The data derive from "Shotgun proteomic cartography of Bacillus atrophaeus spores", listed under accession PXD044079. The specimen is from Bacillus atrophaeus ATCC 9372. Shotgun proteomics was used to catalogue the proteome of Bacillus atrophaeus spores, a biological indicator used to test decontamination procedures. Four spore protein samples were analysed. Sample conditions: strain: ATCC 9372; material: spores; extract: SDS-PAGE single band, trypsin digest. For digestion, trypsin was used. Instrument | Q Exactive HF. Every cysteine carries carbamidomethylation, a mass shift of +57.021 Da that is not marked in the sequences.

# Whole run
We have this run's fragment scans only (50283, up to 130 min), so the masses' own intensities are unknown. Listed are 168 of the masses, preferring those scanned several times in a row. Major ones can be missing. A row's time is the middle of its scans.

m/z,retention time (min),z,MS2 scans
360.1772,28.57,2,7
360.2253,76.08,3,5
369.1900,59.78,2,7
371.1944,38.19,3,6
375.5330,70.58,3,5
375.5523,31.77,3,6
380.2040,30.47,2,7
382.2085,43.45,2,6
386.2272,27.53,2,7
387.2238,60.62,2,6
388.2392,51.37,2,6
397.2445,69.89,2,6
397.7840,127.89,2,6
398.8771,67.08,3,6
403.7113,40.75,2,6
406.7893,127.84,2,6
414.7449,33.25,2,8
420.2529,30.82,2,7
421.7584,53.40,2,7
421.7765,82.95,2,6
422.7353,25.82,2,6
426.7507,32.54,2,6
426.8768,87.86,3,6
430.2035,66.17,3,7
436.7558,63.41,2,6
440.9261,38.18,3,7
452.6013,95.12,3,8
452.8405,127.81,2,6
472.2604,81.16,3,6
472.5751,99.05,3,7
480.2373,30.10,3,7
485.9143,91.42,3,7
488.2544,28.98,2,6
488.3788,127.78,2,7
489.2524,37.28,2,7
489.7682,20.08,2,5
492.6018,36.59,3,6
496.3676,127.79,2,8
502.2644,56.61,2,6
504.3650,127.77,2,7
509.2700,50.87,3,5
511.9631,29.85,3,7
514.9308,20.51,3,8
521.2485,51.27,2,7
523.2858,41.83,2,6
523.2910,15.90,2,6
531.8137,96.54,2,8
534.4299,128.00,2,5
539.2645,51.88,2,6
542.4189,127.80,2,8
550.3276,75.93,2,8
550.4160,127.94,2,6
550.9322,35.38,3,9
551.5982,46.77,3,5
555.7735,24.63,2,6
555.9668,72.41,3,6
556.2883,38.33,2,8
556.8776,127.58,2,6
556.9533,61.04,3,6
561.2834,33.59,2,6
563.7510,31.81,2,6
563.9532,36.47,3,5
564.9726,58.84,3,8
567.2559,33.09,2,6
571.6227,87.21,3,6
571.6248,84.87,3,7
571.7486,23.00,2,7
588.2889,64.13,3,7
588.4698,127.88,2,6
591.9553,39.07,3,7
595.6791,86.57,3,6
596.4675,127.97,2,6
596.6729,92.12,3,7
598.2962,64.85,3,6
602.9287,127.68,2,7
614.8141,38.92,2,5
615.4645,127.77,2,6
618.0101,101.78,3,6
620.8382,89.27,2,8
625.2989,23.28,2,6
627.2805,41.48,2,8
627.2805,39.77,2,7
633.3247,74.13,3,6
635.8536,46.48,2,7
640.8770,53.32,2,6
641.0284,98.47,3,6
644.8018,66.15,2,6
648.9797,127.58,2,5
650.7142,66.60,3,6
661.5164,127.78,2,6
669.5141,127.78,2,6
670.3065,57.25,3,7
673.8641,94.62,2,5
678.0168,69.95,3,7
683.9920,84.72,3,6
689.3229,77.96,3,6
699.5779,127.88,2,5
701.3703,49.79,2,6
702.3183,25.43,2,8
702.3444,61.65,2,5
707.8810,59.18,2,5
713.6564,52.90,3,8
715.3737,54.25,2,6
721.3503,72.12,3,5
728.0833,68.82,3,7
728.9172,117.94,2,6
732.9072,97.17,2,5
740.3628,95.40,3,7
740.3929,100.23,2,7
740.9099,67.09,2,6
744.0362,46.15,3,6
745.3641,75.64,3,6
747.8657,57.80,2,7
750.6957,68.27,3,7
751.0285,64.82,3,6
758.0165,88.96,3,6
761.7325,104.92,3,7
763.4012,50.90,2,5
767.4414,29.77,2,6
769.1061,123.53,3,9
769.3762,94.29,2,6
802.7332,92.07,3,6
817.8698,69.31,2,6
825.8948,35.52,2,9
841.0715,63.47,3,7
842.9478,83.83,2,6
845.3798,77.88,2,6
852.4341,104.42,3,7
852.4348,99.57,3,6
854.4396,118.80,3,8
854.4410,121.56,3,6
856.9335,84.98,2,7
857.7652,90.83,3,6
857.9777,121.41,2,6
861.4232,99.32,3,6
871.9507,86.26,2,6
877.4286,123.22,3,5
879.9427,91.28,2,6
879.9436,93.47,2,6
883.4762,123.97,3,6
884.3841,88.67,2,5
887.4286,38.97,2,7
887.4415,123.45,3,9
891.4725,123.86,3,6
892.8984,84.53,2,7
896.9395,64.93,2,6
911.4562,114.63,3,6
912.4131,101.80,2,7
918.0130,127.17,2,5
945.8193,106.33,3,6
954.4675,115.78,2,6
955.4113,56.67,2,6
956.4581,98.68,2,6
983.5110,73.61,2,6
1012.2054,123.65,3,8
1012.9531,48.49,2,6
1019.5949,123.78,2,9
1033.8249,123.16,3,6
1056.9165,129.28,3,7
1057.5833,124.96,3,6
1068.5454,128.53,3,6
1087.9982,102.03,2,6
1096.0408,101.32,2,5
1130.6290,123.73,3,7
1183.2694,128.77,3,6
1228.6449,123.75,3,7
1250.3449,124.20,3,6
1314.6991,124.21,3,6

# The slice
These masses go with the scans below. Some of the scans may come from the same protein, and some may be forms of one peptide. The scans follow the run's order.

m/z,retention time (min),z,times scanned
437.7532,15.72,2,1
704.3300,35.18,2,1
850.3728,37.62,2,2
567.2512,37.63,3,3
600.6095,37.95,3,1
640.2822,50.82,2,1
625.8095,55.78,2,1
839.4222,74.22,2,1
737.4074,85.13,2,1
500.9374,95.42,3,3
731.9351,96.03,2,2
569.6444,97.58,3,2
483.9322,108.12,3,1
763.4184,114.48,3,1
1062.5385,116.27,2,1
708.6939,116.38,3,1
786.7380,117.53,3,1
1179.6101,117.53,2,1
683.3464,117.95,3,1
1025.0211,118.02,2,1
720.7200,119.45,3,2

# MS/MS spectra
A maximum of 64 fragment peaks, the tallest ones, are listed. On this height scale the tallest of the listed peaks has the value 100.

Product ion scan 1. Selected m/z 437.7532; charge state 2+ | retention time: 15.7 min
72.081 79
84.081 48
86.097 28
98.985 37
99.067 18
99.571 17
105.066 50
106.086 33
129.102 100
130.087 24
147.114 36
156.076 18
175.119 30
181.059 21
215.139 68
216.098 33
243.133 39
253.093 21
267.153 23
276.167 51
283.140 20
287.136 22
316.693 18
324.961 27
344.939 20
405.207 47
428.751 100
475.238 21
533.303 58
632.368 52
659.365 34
Peak annotations: 72.081 imm V | 84.081 imm K-NH3 | 86.097 imm L/I | 175.119 y1 | 215.139 a2 | 243.133 b2 | 267.153 y4(2+) | 276.167 y2 | 316.693 y5(2+) | 405.207 y3 | 428.751 precursor-H2O(2+) | 533.303 y4 | 632.368 y5
Proposed peptide: ELVKETR
Probability correct: 99%
Could also be: -

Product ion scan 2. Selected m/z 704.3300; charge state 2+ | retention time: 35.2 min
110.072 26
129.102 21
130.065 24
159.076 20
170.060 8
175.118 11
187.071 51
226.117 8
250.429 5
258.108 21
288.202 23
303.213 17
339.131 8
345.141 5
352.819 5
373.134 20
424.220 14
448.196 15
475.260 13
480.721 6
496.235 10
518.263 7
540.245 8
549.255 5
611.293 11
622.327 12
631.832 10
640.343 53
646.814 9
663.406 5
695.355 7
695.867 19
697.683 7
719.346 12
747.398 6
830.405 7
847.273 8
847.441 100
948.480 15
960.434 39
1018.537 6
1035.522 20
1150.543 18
Peak annotations: 129.102 y1-H2O | 159.076 a2 | 187.071 b2 | 226.117 int. PQ | 258.108 b3 | 303.213 y2 | 345.141 a4 | 373.134 b4 | 424.220 y7(2+) | 475.260 y4 | 518.263 y9(2+) | 611.293 y11(2+) | 622.327 y5 | 646.814 y12(2+) | 830.405 y7-NH3 | 847.441 y7 | 948.480 y8 | 1035.522 y9 | 1150.543 y10
Proposed peptide: DAADSTPQFGDRK
Probability correct: 99%
Could also be: -

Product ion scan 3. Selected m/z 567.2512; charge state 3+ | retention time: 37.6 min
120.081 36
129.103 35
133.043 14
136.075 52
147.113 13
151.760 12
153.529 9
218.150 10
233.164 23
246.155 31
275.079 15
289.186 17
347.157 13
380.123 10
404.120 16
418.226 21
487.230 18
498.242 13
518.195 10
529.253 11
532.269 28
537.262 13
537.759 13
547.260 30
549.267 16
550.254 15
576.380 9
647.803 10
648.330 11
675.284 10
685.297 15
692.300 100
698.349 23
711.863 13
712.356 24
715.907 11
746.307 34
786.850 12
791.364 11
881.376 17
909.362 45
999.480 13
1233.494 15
Peak annotations: 129.103 y1-H2O | 133.043 imm C(cam) | 136.075 imm Y | 147.113 y1 | 218.150 y2 | 275.079 int. CN | 289.186 y3 | 404.120 int. CNE | 418.226 y4 | 532.269 y5 | 675.284 y6-NH3 | 685.297 y11(2+) | 692.300 y6 | 746.307 b7 | 791.364 y7 | 881.376 a8 | 909.362 b8
Proposed peptide: GATTHYDYVCNEAAK
Probability correct: 99%
Could also be: -

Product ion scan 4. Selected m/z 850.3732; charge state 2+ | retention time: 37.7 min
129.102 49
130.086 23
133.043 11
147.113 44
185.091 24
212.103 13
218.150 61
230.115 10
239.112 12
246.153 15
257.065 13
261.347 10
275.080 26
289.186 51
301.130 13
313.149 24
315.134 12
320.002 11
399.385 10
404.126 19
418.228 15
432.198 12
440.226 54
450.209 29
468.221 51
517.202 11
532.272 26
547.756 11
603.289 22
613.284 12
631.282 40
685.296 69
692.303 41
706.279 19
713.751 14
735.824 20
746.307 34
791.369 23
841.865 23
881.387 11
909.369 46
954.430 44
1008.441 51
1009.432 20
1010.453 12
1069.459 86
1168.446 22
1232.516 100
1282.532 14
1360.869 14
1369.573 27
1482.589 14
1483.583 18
The same neutral mass as scan 3, at another charge and at about the same time. Recurring here: that scan's y1, y2, y3, y4, y5, y6, y7 and y11(2+).
Peak annotations: 129.102 y1-H2O | 130.086 y1-NH3 | 133.043 imm C(cam) | 147.113 y1 | 212.103 b3-H2O | 218.150 y2 | 230.115 b3 | 239.112 int. TH | 275.080 int. CN | 289.186 y3 | 301.130 int. HY | 313.149 b4-H2O | 404.126 int. CNE | 418.228 y4 | 440.226 a5 | 450.209 b5-H2O | 468.221 b5 | 517.202 int. THYD | 532.272 y5 | 603.289 a6 | 631.282 b6 | 685.296 y11(2+) | 692.303 y6 | 706.279 b12(2+) | 735.824 y12(2+) | 746.307 b7 | 791.369 y7 | 841.865 precursor-NH3(2+) | 909.369 b8 | 954.430 y8 | 1008.441 b9 | 1069.459 y9 | 1232.516 y10 | 1369.573 y11 | 1482.589 b13 | 1483.583 b13 M+1
Proposed peptide: GATTHYDYVCNEAAK
Probability correct: 99%
Could also be: -

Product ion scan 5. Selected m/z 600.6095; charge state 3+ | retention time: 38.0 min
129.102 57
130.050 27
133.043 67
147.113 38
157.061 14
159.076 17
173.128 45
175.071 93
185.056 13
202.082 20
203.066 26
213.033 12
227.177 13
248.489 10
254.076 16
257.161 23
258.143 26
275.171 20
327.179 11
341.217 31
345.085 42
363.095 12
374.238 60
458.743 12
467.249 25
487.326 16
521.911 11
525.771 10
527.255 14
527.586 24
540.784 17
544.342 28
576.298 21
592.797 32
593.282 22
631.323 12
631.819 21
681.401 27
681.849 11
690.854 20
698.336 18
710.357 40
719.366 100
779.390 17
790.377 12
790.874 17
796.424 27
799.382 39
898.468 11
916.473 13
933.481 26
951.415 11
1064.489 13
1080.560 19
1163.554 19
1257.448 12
Peak annotations: 129.102 y1-H2O | 133.043 imm C(cam) | 147.113 y1 | 159.076 int. GT | 175.071 a2 | 185.056 b2-H2O | 203.066 b2 | 257.161 y2-H2O | 258.143 y2-NH3 | 275.171 y2 | 341.217 int. IVQ | 345.085 b3-H2O | 363.095 b3 | 374.238 y3 | 458.743 y8-NH3(2+) | 467.249 y8(2+) | 487.326 y4 | 540.784 y9(2+) | 544.342 y5 | 576.298 y10(2+) | 631.323 y11-H2O(2+) | 631.819 y11-NH3(2+) | 681.401 y6 | 681.849 y12-H2O(2+) | 690.854 y12(2+) | 710.357 y13-H2O(2+) | 719.366 y13(2+) | 779.390 y7-NH3 | 790.377 y14-H2O(2+) | 790.874 y14-NH3(2+) | 796.424 y7 | 799.382 y14(2+) | 916.473 y8-NH3 | 933.481 y8 | 1080.560 y9
Proposed peptide: DSCGTQAFHDHGIVQK
Probability correct: 99%
Could also be: -

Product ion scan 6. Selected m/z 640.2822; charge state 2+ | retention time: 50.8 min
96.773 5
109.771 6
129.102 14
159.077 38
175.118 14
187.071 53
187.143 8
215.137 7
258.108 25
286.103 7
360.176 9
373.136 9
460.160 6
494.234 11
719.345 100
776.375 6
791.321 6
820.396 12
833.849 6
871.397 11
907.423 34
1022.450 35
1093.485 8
Against scan 2, this peptide measures about 128.10 Da lighter. Shared peaks include that scan's b2, b3 and b4. Shifted by that mass, divided by the ion's charge: that scan's y2 to 175.118 (y1 here), y5 to 494.234 (y4 here), y7 to 719.345 (y6 here), y7(2+) to 360.176 (y6(2+) here), y8 to 820.396 (y7 here).
Peak annotations: 159.077 a2 | 175.118 y1 | 187.071 b2 | 258.108 b3 | 360.176 y6(2+) | 373.136 b4 | 494.234 y4 | 719.345 y6 | 820.396 y7 | 907.423 y8 | 1022.450 y9 | 1093.485 y10
Proposed peptide: DAADSTPQFGDR
Probability correct: 99%
Could also be: -

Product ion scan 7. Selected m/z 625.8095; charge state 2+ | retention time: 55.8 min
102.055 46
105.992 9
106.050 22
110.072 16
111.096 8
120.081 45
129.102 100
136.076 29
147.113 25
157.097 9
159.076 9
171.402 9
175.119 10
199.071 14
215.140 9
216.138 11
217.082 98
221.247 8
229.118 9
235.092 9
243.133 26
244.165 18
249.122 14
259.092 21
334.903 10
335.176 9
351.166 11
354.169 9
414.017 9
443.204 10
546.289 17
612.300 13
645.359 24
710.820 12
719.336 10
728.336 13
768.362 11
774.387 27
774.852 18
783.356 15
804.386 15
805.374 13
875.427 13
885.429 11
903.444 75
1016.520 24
Peak annotations: 102.055 imm E | 106.050 y1 | 216.138 b2 | 217.082 y2-H2O | 235.092 y2 | 546.289 b6 | 645.359 b7 | 774.387 b8 | 804.386 y7 | 885.429 b9-H2O | 903.444 b9 | 1016.520 b10
Proposed peptide: SKGSSVVEEIES
Probability correct: 99%
Could also be: -

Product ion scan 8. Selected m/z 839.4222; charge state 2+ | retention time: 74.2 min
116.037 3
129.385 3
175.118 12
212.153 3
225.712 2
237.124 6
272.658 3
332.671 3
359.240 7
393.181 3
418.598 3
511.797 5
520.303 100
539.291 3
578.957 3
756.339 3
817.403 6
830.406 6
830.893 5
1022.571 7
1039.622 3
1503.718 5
Peak annotations: 175.118 y1 | 237.124 a2 | 359.240 y3 | 393.181 b3 | 511.797 y9-NH3(2+) | 520.303 y9(2+) | 830.406 precursor-H2O(2+) | 1022.571 y9-NH3 | 1503.718 b13
Proposed peptide: TYQMDPANRLEALR
Probability correct: 90%
Could also be: -

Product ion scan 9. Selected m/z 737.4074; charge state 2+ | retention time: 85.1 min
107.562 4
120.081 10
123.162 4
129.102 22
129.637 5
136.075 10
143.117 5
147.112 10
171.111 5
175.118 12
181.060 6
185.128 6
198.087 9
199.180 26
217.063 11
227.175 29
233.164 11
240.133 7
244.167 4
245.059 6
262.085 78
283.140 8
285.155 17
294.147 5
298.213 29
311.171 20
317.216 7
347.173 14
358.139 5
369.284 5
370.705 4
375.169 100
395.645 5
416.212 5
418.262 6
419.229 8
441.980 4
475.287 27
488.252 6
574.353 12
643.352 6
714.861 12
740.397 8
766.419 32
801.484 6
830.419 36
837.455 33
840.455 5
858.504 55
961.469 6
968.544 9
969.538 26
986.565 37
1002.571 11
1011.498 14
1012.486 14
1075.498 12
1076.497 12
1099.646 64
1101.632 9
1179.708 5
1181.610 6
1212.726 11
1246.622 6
Peak annotations: 129.102 y1-H2O | 143.117 int. GL-CO | 147.112 y1 | 171.111 int. GL | 198.087 b2-CH4SO | 199.180 int. II-CO | 227.175 int. II | 245.059 b2-NH3 | 262.085 b2 | 285.155 int. GNL | 311.171 b3-CH4SO | 317.216 y3 | 347.173 a3 | 358.139 b3-NH3 | 375.169 b3 | 418.262 y4 | 475.287 y5 | 488.252 b4 | 574.353 y6 | 801.484 y8 | 858.504 y9 | 968.544 y10-H2O | 969.538 y10-NH3 | 986.565 y10 | 1099.646 y11 | 1212.726 y12
Proposed peptide: M[+15.9949]NIIQGNLVGTGLK
Probability correct: 99%
Could also be: -

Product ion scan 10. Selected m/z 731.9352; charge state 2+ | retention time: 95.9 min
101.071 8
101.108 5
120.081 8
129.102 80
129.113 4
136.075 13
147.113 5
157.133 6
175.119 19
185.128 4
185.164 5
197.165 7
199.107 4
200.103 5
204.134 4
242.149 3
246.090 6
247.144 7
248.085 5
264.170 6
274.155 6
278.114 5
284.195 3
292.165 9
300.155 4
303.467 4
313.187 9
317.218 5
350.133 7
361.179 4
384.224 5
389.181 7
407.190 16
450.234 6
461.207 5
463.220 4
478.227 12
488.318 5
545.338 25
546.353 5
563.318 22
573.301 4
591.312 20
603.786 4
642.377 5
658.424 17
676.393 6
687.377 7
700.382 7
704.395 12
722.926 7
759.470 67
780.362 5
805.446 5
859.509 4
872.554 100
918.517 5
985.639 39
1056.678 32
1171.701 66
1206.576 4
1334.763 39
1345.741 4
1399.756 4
Peak annotations: 101.108 a1 | 129.113 imm R | 136.075 imm Y | 157.133 int. AI-CO | 175.119 y1 | 185.128 int. AI | 264.170 a2 | 274.155 b2-H2O | 292.165 b2 | 300.155 int. DAI | 350.133 int. YDA | 389.181 b3-H2O | 407.190 b3 | 450.234 a4 | 461.207 b4-NH3 | 463.220 int. YDAI | 478.227 b4 | 488.318 y4 | 545.338 y5 | 563.318 a5 | 573.301 b5-H2O | 591.312 b5 | 658.424 y6 | 704.395 b6 | 722.926 precursor-H2O(2+) | 759.470 y7 | 805.446 b7 | 872.554 y8 | 918.517 b8 | 985.639 y9 | 1056.678 y10 | 1171.701 y11 | 1334.763 y12
Proposed peptide: KYDAIITLGTVIR
Probability correct: 99%
Could also be: -

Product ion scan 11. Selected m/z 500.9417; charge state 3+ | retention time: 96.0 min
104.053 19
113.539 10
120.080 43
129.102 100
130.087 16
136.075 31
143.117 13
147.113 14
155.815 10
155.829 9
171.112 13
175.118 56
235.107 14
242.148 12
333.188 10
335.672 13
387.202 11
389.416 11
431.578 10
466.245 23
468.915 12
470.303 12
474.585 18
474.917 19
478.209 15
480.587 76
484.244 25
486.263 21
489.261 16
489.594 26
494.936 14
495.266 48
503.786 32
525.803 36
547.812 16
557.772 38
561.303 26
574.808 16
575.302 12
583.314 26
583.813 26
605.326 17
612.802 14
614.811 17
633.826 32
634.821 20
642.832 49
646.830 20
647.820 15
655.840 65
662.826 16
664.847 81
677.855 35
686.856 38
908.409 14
Peak annotations: 136.075 imm Y | 175.118 y1 | 470.303 y4-H2O | 494.936 precursor-H2O(3+) | 495.266 precursor-NH3(3+) | 557.772 b10(2+) | 605.326 y11(2+) | 677.855 y12-H2O(2+) | 686.856 y12(2+)
Proposed peptide: KYDAIITLGTVIR + a calcium ion in place of two protons (+37.947 Da) (site open)
Probability correct: 20%
Could also be: KSKATHLTASIEGGT 5%
More than one peptide fits the precursor and some of the fragments.

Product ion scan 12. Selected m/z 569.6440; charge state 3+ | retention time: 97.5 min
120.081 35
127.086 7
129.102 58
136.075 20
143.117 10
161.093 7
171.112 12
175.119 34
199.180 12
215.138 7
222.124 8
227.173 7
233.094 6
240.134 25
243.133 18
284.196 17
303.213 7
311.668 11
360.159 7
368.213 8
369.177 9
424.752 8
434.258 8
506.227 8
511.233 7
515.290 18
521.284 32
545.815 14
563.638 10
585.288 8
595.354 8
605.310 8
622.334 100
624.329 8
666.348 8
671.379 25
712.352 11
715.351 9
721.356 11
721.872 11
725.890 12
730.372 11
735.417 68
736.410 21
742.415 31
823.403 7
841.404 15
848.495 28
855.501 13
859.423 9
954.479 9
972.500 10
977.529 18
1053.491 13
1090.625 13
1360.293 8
Peak annotations: 175.119 y1 | 199.180 int. IL-CO | 215.138 int. LT | 227.173 int. IL | 240.134 b2-H2O | 243.133 int. LE | 303.213 y2 | 311.668 y5(2+) | 360.159 int. EMV | 368.213 y6(2+) | 369.177 b3-H2O | 424.752 y7(2+) | 434.258 y3 | 521.284 y4 | 545.815 y9(2+) | 563.638 precursor-H2O(3+) | 595.354 y10(2+) | 605.310 y5-NH3 | 622.334 y5 | 730.372 b6 | 735.417 y6 | 841.404 b7-H2O | 848.495 y7 | 859.423 b7 | 954.479 b8-H2O | 972.500 b8 | 977.529 y8 | 1090.625 y9
Proposed peptide: EKEMVLEILTSMKR
Probability correct: 99%
Could also be: -
Further peaks fit a co-eluting peptide: GILLAGVPGVSR/2 at m/z 569.85, with 171.112 b2 | 284.196 b3 | 515.290 y5 | 671.379 y7 | 742.415 y8 | 855.501 y9

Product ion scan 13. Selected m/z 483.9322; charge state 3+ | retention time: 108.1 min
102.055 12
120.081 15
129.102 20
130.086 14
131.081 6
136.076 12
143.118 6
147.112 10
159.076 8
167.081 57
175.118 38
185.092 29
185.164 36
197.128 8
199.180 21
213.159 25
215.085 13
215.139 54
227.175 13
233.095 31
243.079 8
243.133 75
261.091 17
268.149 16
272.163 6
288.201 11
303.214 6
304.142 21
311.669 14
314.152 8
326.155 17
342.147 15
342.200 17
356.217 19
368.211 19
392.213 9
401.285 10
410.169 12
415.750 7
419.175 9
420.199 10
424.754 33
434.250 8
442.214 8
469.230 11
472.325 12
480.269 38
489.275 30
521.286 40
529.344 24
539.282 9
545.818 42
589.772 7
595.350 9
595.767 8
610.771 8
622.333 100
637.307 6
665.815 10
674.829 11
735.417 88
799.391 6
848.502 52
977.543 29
Relative to scan 12, the neutral mass is about 257.14 Da lighter. Shared peaks include scan 12's y5(2+), y6, y6(2+), y7, y7(2+), y8, y9(2+) and y10(2+).
Peak annotations: 102.055 a1 | 175.118 y1 | 185.164 int. VL-CO | 197.128 int. LT-H2O | 199.180 int. IL-CO | 213.159 int. VL | 215.139 int. LT | 227.175 int. IL | 233.095 a2 | 243.079 b2-H2O | 243.133 int. LE | 261.091 b2 | 303.214 y2 | 311.669 y5(2+) | 342.147 b3-H2O | 342.200 int. VLE | 356.217 int. LEI | 368.211 y6(2+) | 415.750 y7-H2O(2+) | 424.754 y7(2+) | 434.250 y3 | 480.269 y8-H2O(2+) | 489.275 y8(2+) | 521.286 y4 | 545.818 y9(2+) | 595.350 y10(2+) | 622.333 y5 | 735.417 y6 | 848.502 y7 | 977.543 y8
Proposed peptide: EMVLEILTSMKR
Probability correct: 99%
Could also be: -

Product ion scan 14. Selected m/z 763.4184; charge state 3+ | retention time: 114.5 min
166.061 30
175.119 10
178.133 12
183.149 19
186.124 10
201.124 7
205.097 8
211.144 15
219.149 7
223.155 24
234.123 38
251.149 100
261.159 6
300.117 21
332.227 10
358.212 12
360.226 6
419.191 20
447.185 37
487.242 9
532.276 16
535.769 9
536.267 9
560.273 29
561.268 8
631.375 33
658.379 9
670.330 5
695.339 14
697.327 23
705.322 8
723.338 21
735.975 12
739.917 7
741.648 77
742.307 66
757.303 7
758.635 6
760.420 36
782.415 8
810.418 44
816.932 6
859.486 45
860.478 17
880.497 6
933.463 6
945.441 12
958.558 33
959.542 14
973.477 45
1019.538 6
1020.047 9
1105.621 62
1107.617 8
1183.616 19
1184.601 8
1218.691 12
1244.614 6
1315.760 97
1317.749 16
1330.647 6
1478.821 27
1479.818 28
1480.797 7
Peak annotations: 183.149 int. PI-CO | 186.124 int. GK | 211.144 int. PI | 223.155 a2 | 251.149 b2 | 261.159 int. FI | 300.117 int. PSD | 332.227 y3 | 358.212 int. PIF | 360.226 int. IFV | 447.185 int. PSDF | 487.242 b8(2+) | 535.769 b9(2+) | 536.267 b9(2+) M+1 | 560.273 int. PSDFI | 631.375 y6 | 658.379 y12(2+) | 697.327 b6 | 723.338 int. PSDFIY | 739.917 y13(2+) | 760.420 y7 | 782.415 a7 | 810.418 b7 | 859.486 y8 | 958.558 y9 | 973.477 b8 | 1019.538 y18(2+) | 1020.047 y18(2+) M+1 | 1105.621 y10 | 1183.616 b10 | 1218.691 y11 | 1315.760 y12 | 1478.821 y13 | 1479.818 y13 M+1
Proposed peptide: LHPSDFIYPIFVVEGLEGKK
Probability correct: 99%
Could also be: -

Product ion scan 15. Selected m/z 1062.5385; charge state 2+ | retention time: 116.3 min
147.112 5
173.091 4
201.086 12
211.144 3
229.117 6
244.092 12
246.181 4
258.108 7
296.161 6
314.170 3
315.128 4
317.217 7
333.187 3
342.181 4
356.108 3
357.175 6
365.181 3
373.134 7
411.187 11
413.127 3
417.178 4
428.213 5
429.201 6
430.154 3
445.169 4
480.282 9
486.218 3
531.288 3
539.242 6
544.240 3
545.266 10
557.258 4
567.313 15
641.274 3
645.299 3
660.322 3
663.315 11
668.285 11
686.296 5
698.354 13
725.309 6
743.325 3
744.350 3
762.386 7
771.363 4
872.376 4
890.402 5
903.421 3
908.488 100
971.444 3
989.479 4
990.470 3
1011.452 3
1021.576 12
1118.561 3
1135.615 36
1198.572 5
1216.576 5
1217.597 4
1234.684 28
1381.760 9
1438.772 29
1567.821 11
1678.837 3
Peak annotations: 147.112 y1 | 173.091 a2 | 201.086 b2 | 211.144 int. IP | 229.117 int. LD | 244.092 int. DQ | 246.181 y2 | 258.108 int. QE | 296.161 b3-H2O | 314.170 b3 | 315.128 int. QEG | 317.217 y3 | 342.181 int. PIM | 357.175 int. LDQ | 373.134 int. DQE | 411.187 b4-H2O | 428.213 int. ALDQ | 429.201 b4 | 430.154 int. DQEG | 480.282 y4 | 486.218 int. LDQE | 539.242 b5-H2O | 557.258 b5 | 567.313 y5 | 663.315 int. PIMSYA | 668.285 b6-H2O | 686.296 b6 | 698.354 y6 | 725.309 b7-H2O | 743.325 b7 | 872.376 b8-H2O | 908.488 y8 | 971.444 b9-H2O | 1021.576 y9 | 1135.615 y10 | 1198.572 b11-H2O | 1216.576 b11 | 1234.684 y11 | 1381.760 y12 | 1438.772 y13 | 1567.821 y14 | 1678.837 y15-NH3
Proposed peptide: EALDQEGFVNIPIMSYAVK
Probability correct: 99%
Could also be: -

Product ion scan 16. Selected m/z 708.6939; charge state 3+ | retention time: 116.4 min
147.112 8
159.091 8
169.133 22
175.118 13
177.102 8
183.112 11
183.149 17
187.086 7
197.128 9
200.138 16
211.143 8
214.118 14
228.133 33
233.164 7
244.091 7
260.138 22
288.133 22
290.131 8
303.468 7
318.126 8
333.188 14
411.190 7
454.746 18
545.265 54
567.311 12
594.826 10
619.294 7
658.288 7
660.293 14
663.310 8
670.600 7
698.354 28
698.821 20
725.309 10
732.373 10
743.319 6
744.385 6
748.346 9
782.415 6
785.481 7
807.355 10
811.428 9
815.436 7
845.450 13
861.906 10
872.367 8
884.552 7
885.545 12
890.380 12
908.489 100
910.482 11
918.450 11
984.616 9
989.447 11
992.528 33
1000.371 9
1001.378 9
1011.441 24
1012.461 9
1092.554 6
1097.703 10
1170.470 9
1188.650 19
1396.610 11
Same neutral mass as scan 15, in a different charge state and at about the same time. Shared peaks include that scan's b7, y1, y5, y6 and y8.
Peak annotations: 147.112 y1 | 411.190 b4-H2O | 454.746 y8(2+) | 567.311 y5 | 663.310 int. PIMSYA | 698.354 y6 | 725.309 b7-H2O | 743.319 b7 | 811.428 y7 | 872.367 b8-H2O | 890.380 b8 | 908.489 y8 | 989.447 b9
Proposed peptide: EALDQEGFVNIPIMSYAVK
Probability correct: 90%
Could also be: -
Further peaks fit a co-eluting peptide: LNPVFLLDEIDK/2 at m/z 708.39, with 228.133 b2 | 619.294 y5 | 732.373 y6 | 992.528 y8 | 1188.650 y10

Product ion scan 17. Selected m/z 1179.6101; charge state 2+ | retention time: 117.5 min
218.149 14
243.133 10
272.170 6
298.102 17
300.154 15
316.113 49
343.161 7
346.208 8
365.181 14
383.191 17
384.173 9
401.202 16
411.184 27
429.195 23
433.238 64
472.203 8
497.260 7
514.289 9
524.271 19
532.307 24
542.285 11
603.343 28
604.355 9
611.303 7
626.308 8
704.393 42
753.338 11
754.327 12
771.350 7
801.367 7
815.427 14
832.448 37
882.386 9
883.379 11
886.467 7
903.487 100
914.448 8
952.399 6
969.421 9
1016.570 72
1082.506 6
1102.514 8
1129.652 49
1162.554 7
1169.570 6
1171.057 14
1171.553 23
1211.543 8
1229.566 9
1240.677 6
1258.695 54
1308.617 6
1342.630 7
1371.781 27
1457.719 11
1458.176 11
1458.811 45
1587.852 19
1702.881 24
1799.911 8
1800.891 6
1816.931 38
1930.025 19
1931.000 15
Peak annotations: 218.149 y2 | 243.133 int. EI | 298.102 b3-H2O | 300.154 int. GEI | 316.113 b3 | 343.161 int. LND | 346.208 y3 | 401.202 a4 | 411.184 b4-H2O | 429.195 b4 | 433.238 y4 | 472.203 int. LNDE | 514.289 a5 | 524.271 b5-H2O | 532.307 y5 | 542.285 b5 | 603.343 y6 | 704.393 y7 | 753.338 b7-H2O | 754.327 b7-NH3 | 771.350 b7 | 815.427 y8-NH3 | 832.448 y8 | 882.386 b8-H2O | 886.467 y9-NH3 | 903.487 y9 | 969.421 b9-H2O | 1016.570 y10 | 1082.506 b10-H2O | 1129.652 y11 | 1211.543 b11-H2O | 1240.677 y12-H2O | 1258.695 y12 | 1342.630 b12 | 1371.781 y13 | 1458.811 y14 | 1587.852 y15 | 1702.881 y16 | 1799.911 y17-NH3 | 1816.931 y17
Proposed peptide: EGEILNDESLELLAQTAVSQAK
Probability correct: 99%
Could also be: -

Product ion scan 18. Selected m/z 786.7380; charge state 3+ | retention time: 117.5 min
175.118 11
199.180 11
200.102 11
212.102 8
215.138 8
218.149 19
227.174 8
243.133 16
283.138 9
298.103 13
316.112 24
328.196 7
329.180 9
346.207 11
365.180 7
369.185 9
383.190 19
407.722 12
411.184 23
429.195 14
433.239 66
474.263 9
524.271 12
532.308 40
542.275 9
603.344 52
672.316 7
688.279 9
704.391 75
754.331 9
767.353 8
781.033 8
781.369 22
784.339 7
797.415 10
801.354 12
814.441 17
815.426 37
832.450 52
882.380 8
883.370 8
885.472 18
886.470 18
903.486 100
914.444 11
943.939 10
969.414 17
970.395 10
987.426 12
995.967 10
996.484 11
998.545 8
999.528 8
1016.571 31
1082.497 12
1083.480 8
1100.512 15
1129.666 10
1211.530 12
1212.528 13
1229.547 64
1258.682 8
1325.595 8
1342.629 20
Same neutral mass as scan 17, at another charge and at about the same time. Shared peaks include that scan's y5, y6, y7, y8, y9, y10, y11 and y12.
Peak annotations: 199.180 int. IL-CO | 200.102 int. AQ | 215.138 int. EI-CO | 218.149 y2 | 227.174 int. IL | 243.133 int. EI | 298.103 b3-H2O | 316.112 b3 | 328.196 y3-H2O | 329.180 y3-NH3 | 346.207 y3 | 407.722 y8-H2O(2+) | 411.184 b4-H2O | 429.195 b4 | 433.239 y4 | 524.271 b5-H2O | 532.308 y5 | 542.275 b5 | 603.344 y6 | 704.391 y7 | 754.331 b7-NH3 | 814.441 y8-H2O | 815.426 y8-NH3 | 832.450 y8 | 882.380 b8-H2O | 883.370 b8-NH3 | 885.472 y9-H2O | 886.470 y9-NH3 | 903.486 y9 | 969.414 b9-H2O | 970.395 b9-NH3 | 987.426 b9 | 1016.571 y10 | 1082.497 b10-H2O | 1083.480 b10-NH3 | 1100.512 b10 | 1129.666 y11 | 1211.530 b11-H2O | 1212.528 b11-NH3 | 1229.547 b11 | 1258.682 y12 | 1325.595 b12-NH3 | 1342.629 b12
Proposed peptide: EGEILNDESLELLAQTAVSQAK
Probability correct: 99%
Could also be: -

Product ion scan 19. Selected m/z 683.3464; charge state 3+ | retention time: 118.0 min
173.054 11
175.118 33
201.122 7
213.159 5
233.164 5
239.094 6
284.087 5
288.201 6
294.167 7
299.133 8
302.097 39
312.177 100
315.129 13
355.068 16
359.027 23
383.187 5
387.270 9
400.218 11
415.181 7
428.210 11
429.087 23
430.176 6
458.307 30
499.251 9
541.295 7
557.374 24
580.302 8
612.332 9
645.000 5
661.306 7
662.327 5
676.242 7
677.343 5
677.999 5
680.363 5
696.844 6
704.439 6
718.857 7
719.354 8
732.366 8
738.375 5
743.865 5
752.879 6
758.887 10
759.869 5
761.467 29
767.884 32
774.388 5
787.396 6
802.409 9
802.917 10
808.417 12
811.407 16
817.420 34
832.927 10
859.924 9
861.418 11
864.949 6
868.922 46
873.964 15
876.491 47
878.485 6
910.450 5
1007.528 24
Peak annotations: 175.118 y1 | 288.201 y2 | 299.133 int. PSN | 315.129 b4 | 387.270 y3 | 400.218 a5 | 428.210 b5 | 430.176 int. PSNM | 458.307 y4 | 541.295 b6 | 557.374 y5 | 612.332 b7 | 676.242 int. PSNMMD | 677.343 precursor-H2O(3+) | 704.439 y6 | 718.857 y13(2+) | 719.354 y13(2+) M+1 | 761.467 y7 | 876.491 y8 | 1007.528 y9
Proposed peptide: AGADIIAPSNMMDGFVAVIR
Probability correct: 99%
Could also be: -

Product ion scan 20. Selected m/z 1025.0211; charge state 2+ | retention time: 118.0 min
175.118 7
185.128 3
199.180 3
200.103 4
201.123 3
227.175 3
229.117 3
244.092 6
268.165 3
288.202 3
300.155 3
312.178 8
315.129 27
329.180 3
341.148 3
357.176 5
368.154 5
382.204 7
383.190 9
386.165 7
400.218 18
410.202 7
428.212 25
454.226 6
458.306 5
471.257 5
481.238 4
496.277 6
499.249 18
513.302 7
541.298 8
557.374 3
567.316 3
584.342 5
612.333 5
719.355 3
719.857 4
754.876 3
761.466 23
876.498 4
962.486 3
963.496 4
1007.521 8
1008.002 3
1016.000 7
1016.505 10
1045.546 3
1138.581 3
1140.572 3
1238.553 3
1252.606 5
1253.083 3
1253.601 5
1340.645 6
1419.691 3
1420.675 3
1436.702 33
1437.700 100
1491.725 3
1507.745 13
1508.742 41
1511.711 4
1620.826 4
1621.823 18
Peak annotations: 175.118 y1 | 200.103 b3 | 244.092 int. GAD | 288.202 y2 | 300.155 int. ADI | 315.129 b4 | 357.176 int. GADI | 400.218 a5 | 410.202 b5-H2O | 428.212 b5 | 458.306 y4 | 513.302 a6 | 541.298 b6 | 557.374 y5 | 584.342 a7 | 612.333 b7 | 761.466 y7 | 876.498 y8 | 1007.521 y9 | 1016.000 precursor-NH3(2+) | 1016.505 precursor-NH3(2+) M+1 | 1138.581 y10 | 1252.606 y11 | 1253.601 y11 M+1 | 1436.702 y13 | 1437.700 y13 M+1 | 1507.745 y14 | 1508.742 y14 M+1 | 1620.826 y15 | 1621.823 y15 M+1
Proposed peptide: AGADIIAPSNMMDGFVAVIR via the M+1 peak
Probability correct: 50%
Could also be: AGADIIAPSN[+0.9840]MMDGFVAVIR 45%
The 1 Da shift has two readings: isotope or deamidation.

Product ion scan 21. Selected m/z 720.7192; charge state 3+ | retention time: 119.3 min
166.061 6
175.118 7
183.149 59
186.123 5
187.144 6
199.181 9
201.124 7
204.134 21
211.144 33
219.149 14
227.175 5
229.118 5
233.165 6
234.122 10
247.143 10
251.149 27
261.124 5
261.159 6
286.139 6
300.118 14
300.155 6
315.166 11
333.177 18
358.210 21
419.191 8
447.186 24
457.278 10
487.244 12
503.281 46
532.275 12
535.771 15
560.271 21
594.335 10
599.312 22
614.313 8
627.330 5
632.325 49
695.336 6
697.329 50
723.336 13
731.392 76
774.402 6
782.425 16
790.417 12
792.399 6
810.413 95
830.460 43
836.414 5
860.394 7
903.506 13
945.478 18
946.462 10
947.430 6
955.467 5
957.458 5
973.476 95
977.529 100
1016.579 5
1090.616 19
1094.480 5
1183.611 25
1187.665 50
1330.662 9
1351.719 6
Against scan 14, this peptide measures about 128.10 Da lighter. Shared peaks include scan 14's b2, b6, b7, b8, b8(2+), b9(2+) and b10. Moved by the same mass: that scan's y3 to 204.134 (y2 here), y6 to 503.281 (y5 here), y7 to 632.325 (y6 here), y8 to 731.392 (y7 here), y9 to 830.460 (y8 here).
Peak annotations: 183.149 int. PI-CO | 186.123 y2-H2O | 201.124 int. VE-CO | 204.134 y2 | 211.144 int. PI | 219.149 int. FV-CO | 229.118 int. VE | 233.165 int. FI-CO | 247.143 int. FV | 251.149 b2 | 261.124 int. YP | 261.159 int. FI | 286.139 int. VEG | 300.118 int. PSD | 300.155 int. EGL | 315.166 y3-H2O | 333.177 y3 | 358.210 int. PIF | 447.186 int. PSDF | 457.278 int. PIFV | 487.244 b8(2+) | 503.281 y5 | 535.771 b9(2+) | 560.271 int. PSDFI | 594.335 y11(2+) | 614.313 y6-H2O | 632.325 y6 | 697.329 b6 | 723.336 int. PSDFIY | 731.392 y7 | 792.399 b7-H2O | 810.413 b7 | 830.460 y8 | 945.478 a8 | 955.467 b8-H2O | 973.476 b8 | 977.529 y9 | 1090.616 y10 | 1183.611 b10 | 1187.665 y11
Proposed peptide: LHPSDFIYPIFVVEGLEGK
Probability correct: 99%
Could also be: -

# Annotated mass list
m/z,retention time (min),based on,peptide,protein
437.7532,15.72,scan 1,ELVKETR,Delta-aminolevulinic acid dehydratase (A0ABN3ZBG2)
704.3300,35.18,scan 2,DAADSTPQFGDRK,Delta-aminolevulinic acid dehydratase (A0ABN3ZBG2)
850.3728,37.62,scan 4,GATTHYDYVCNEAAK,ribH
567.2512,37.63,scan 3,GATTHYDYVCNEAAK,ribH
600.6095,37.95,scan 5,DSCGTQAFHDHGIVQK,Delta-aminolevulinic acid dehydratase (A0ABN3ZBG2)
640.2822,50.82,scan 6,DAADSTPQFGDR,Delta-aminolevulinic acid dehydratase (A0ABN3ZBG2)
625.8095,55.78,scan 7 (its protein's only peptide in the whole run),SKGSSVVEEIES,N-acetylglutamate synthase (A0ABM5M4M1) (rests on one peptide)
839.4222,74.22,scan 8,TYQMDPANRLEALR,Delta-aminolevulinic acid dehydratase (A0ABN3ZBG2)
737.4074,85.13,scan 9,M[+15.9949]NIIQGNLVGTGLK,ribH
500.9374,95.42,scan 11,"KYDAIITLGTVIR and a calcium ion in place of two protons (+37.947 Da), position not fixed by the fragments (only a guess)","ribH, if the peptide is right"
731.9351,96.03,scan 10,KYDAIITLGTVIR,ribH
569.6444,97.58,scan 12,EKEMVLEILTSMKR,Delta-aminolevulinic acid dehydratase (A0ABN3ZBG2)
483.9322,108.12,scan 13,EMVLEILTSMKR,Delta-aminolevulinic acid dehydratase (A0ABN3ZBG2)
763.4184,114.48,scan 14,LHPSDFIYPIFVVEGLEGKK,Delta-aminolevulinic acid dehydratase (A0ABN3ZBG2)
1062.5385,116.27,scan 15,EALDQEGFVNIPIMSYAVK,Delta-aminolevulinic acid dehydratase (A0ABN3ZBG2)
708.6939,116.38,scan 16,EALDQEGFVNIPIMSYAVK,Delta-aminolevulinic acid dehydratase (A0ABN3ZBG2)
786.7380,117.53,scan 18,EGEILNDESLELLAQTAVSQAK,Delta-aminolevulinic acid dehydratase (A0ABN3ZBG2)
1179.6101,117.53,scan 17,EGEILNDESLELLAQTAVSQAK,Delta-aminolevulinic acid dehydratase (A0ABN3ZBG2)
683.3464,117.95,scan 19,AGADIIAPSNMMDGFVAVIR,Delta-aminolevulinic acid dehydratase (A0ABN3ZBG2)
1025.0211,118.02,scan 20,AGADIIAPSNMMDGFVAVIR via the M+1 peak (uncertain),Delta-aminolevulinic acid dehydratase (A0ABN3ZBG2)
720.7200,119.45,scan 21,LHPSDFIYPIFVVEGLEGK,Delta-aminolevulinic acid dehydratase (A0ABN3ZBG2)

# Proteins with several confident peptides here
- Scans 1, 2, 5, 6, 8, 12, 13, 14, 15, 16, 17, 18, 19, 20 and 21: 12 peptides of Delta-aminolevulinic acid dehydratase (BATR1942_11835, A0ABN3ZBG2). These scans cover residues 19-45, 86-101, 135-195, 206-232 and 291-304 of its 324 residues.
- Scans 3, 4, 9 and 10: 3 peptides of 6,7-dimethyl-8-ribityllumazine synthase (ribH, A0ABM5LYD6). These scans cover residues 1-14 and 71-98 of its 154 residues. Scan 11 may belong here too.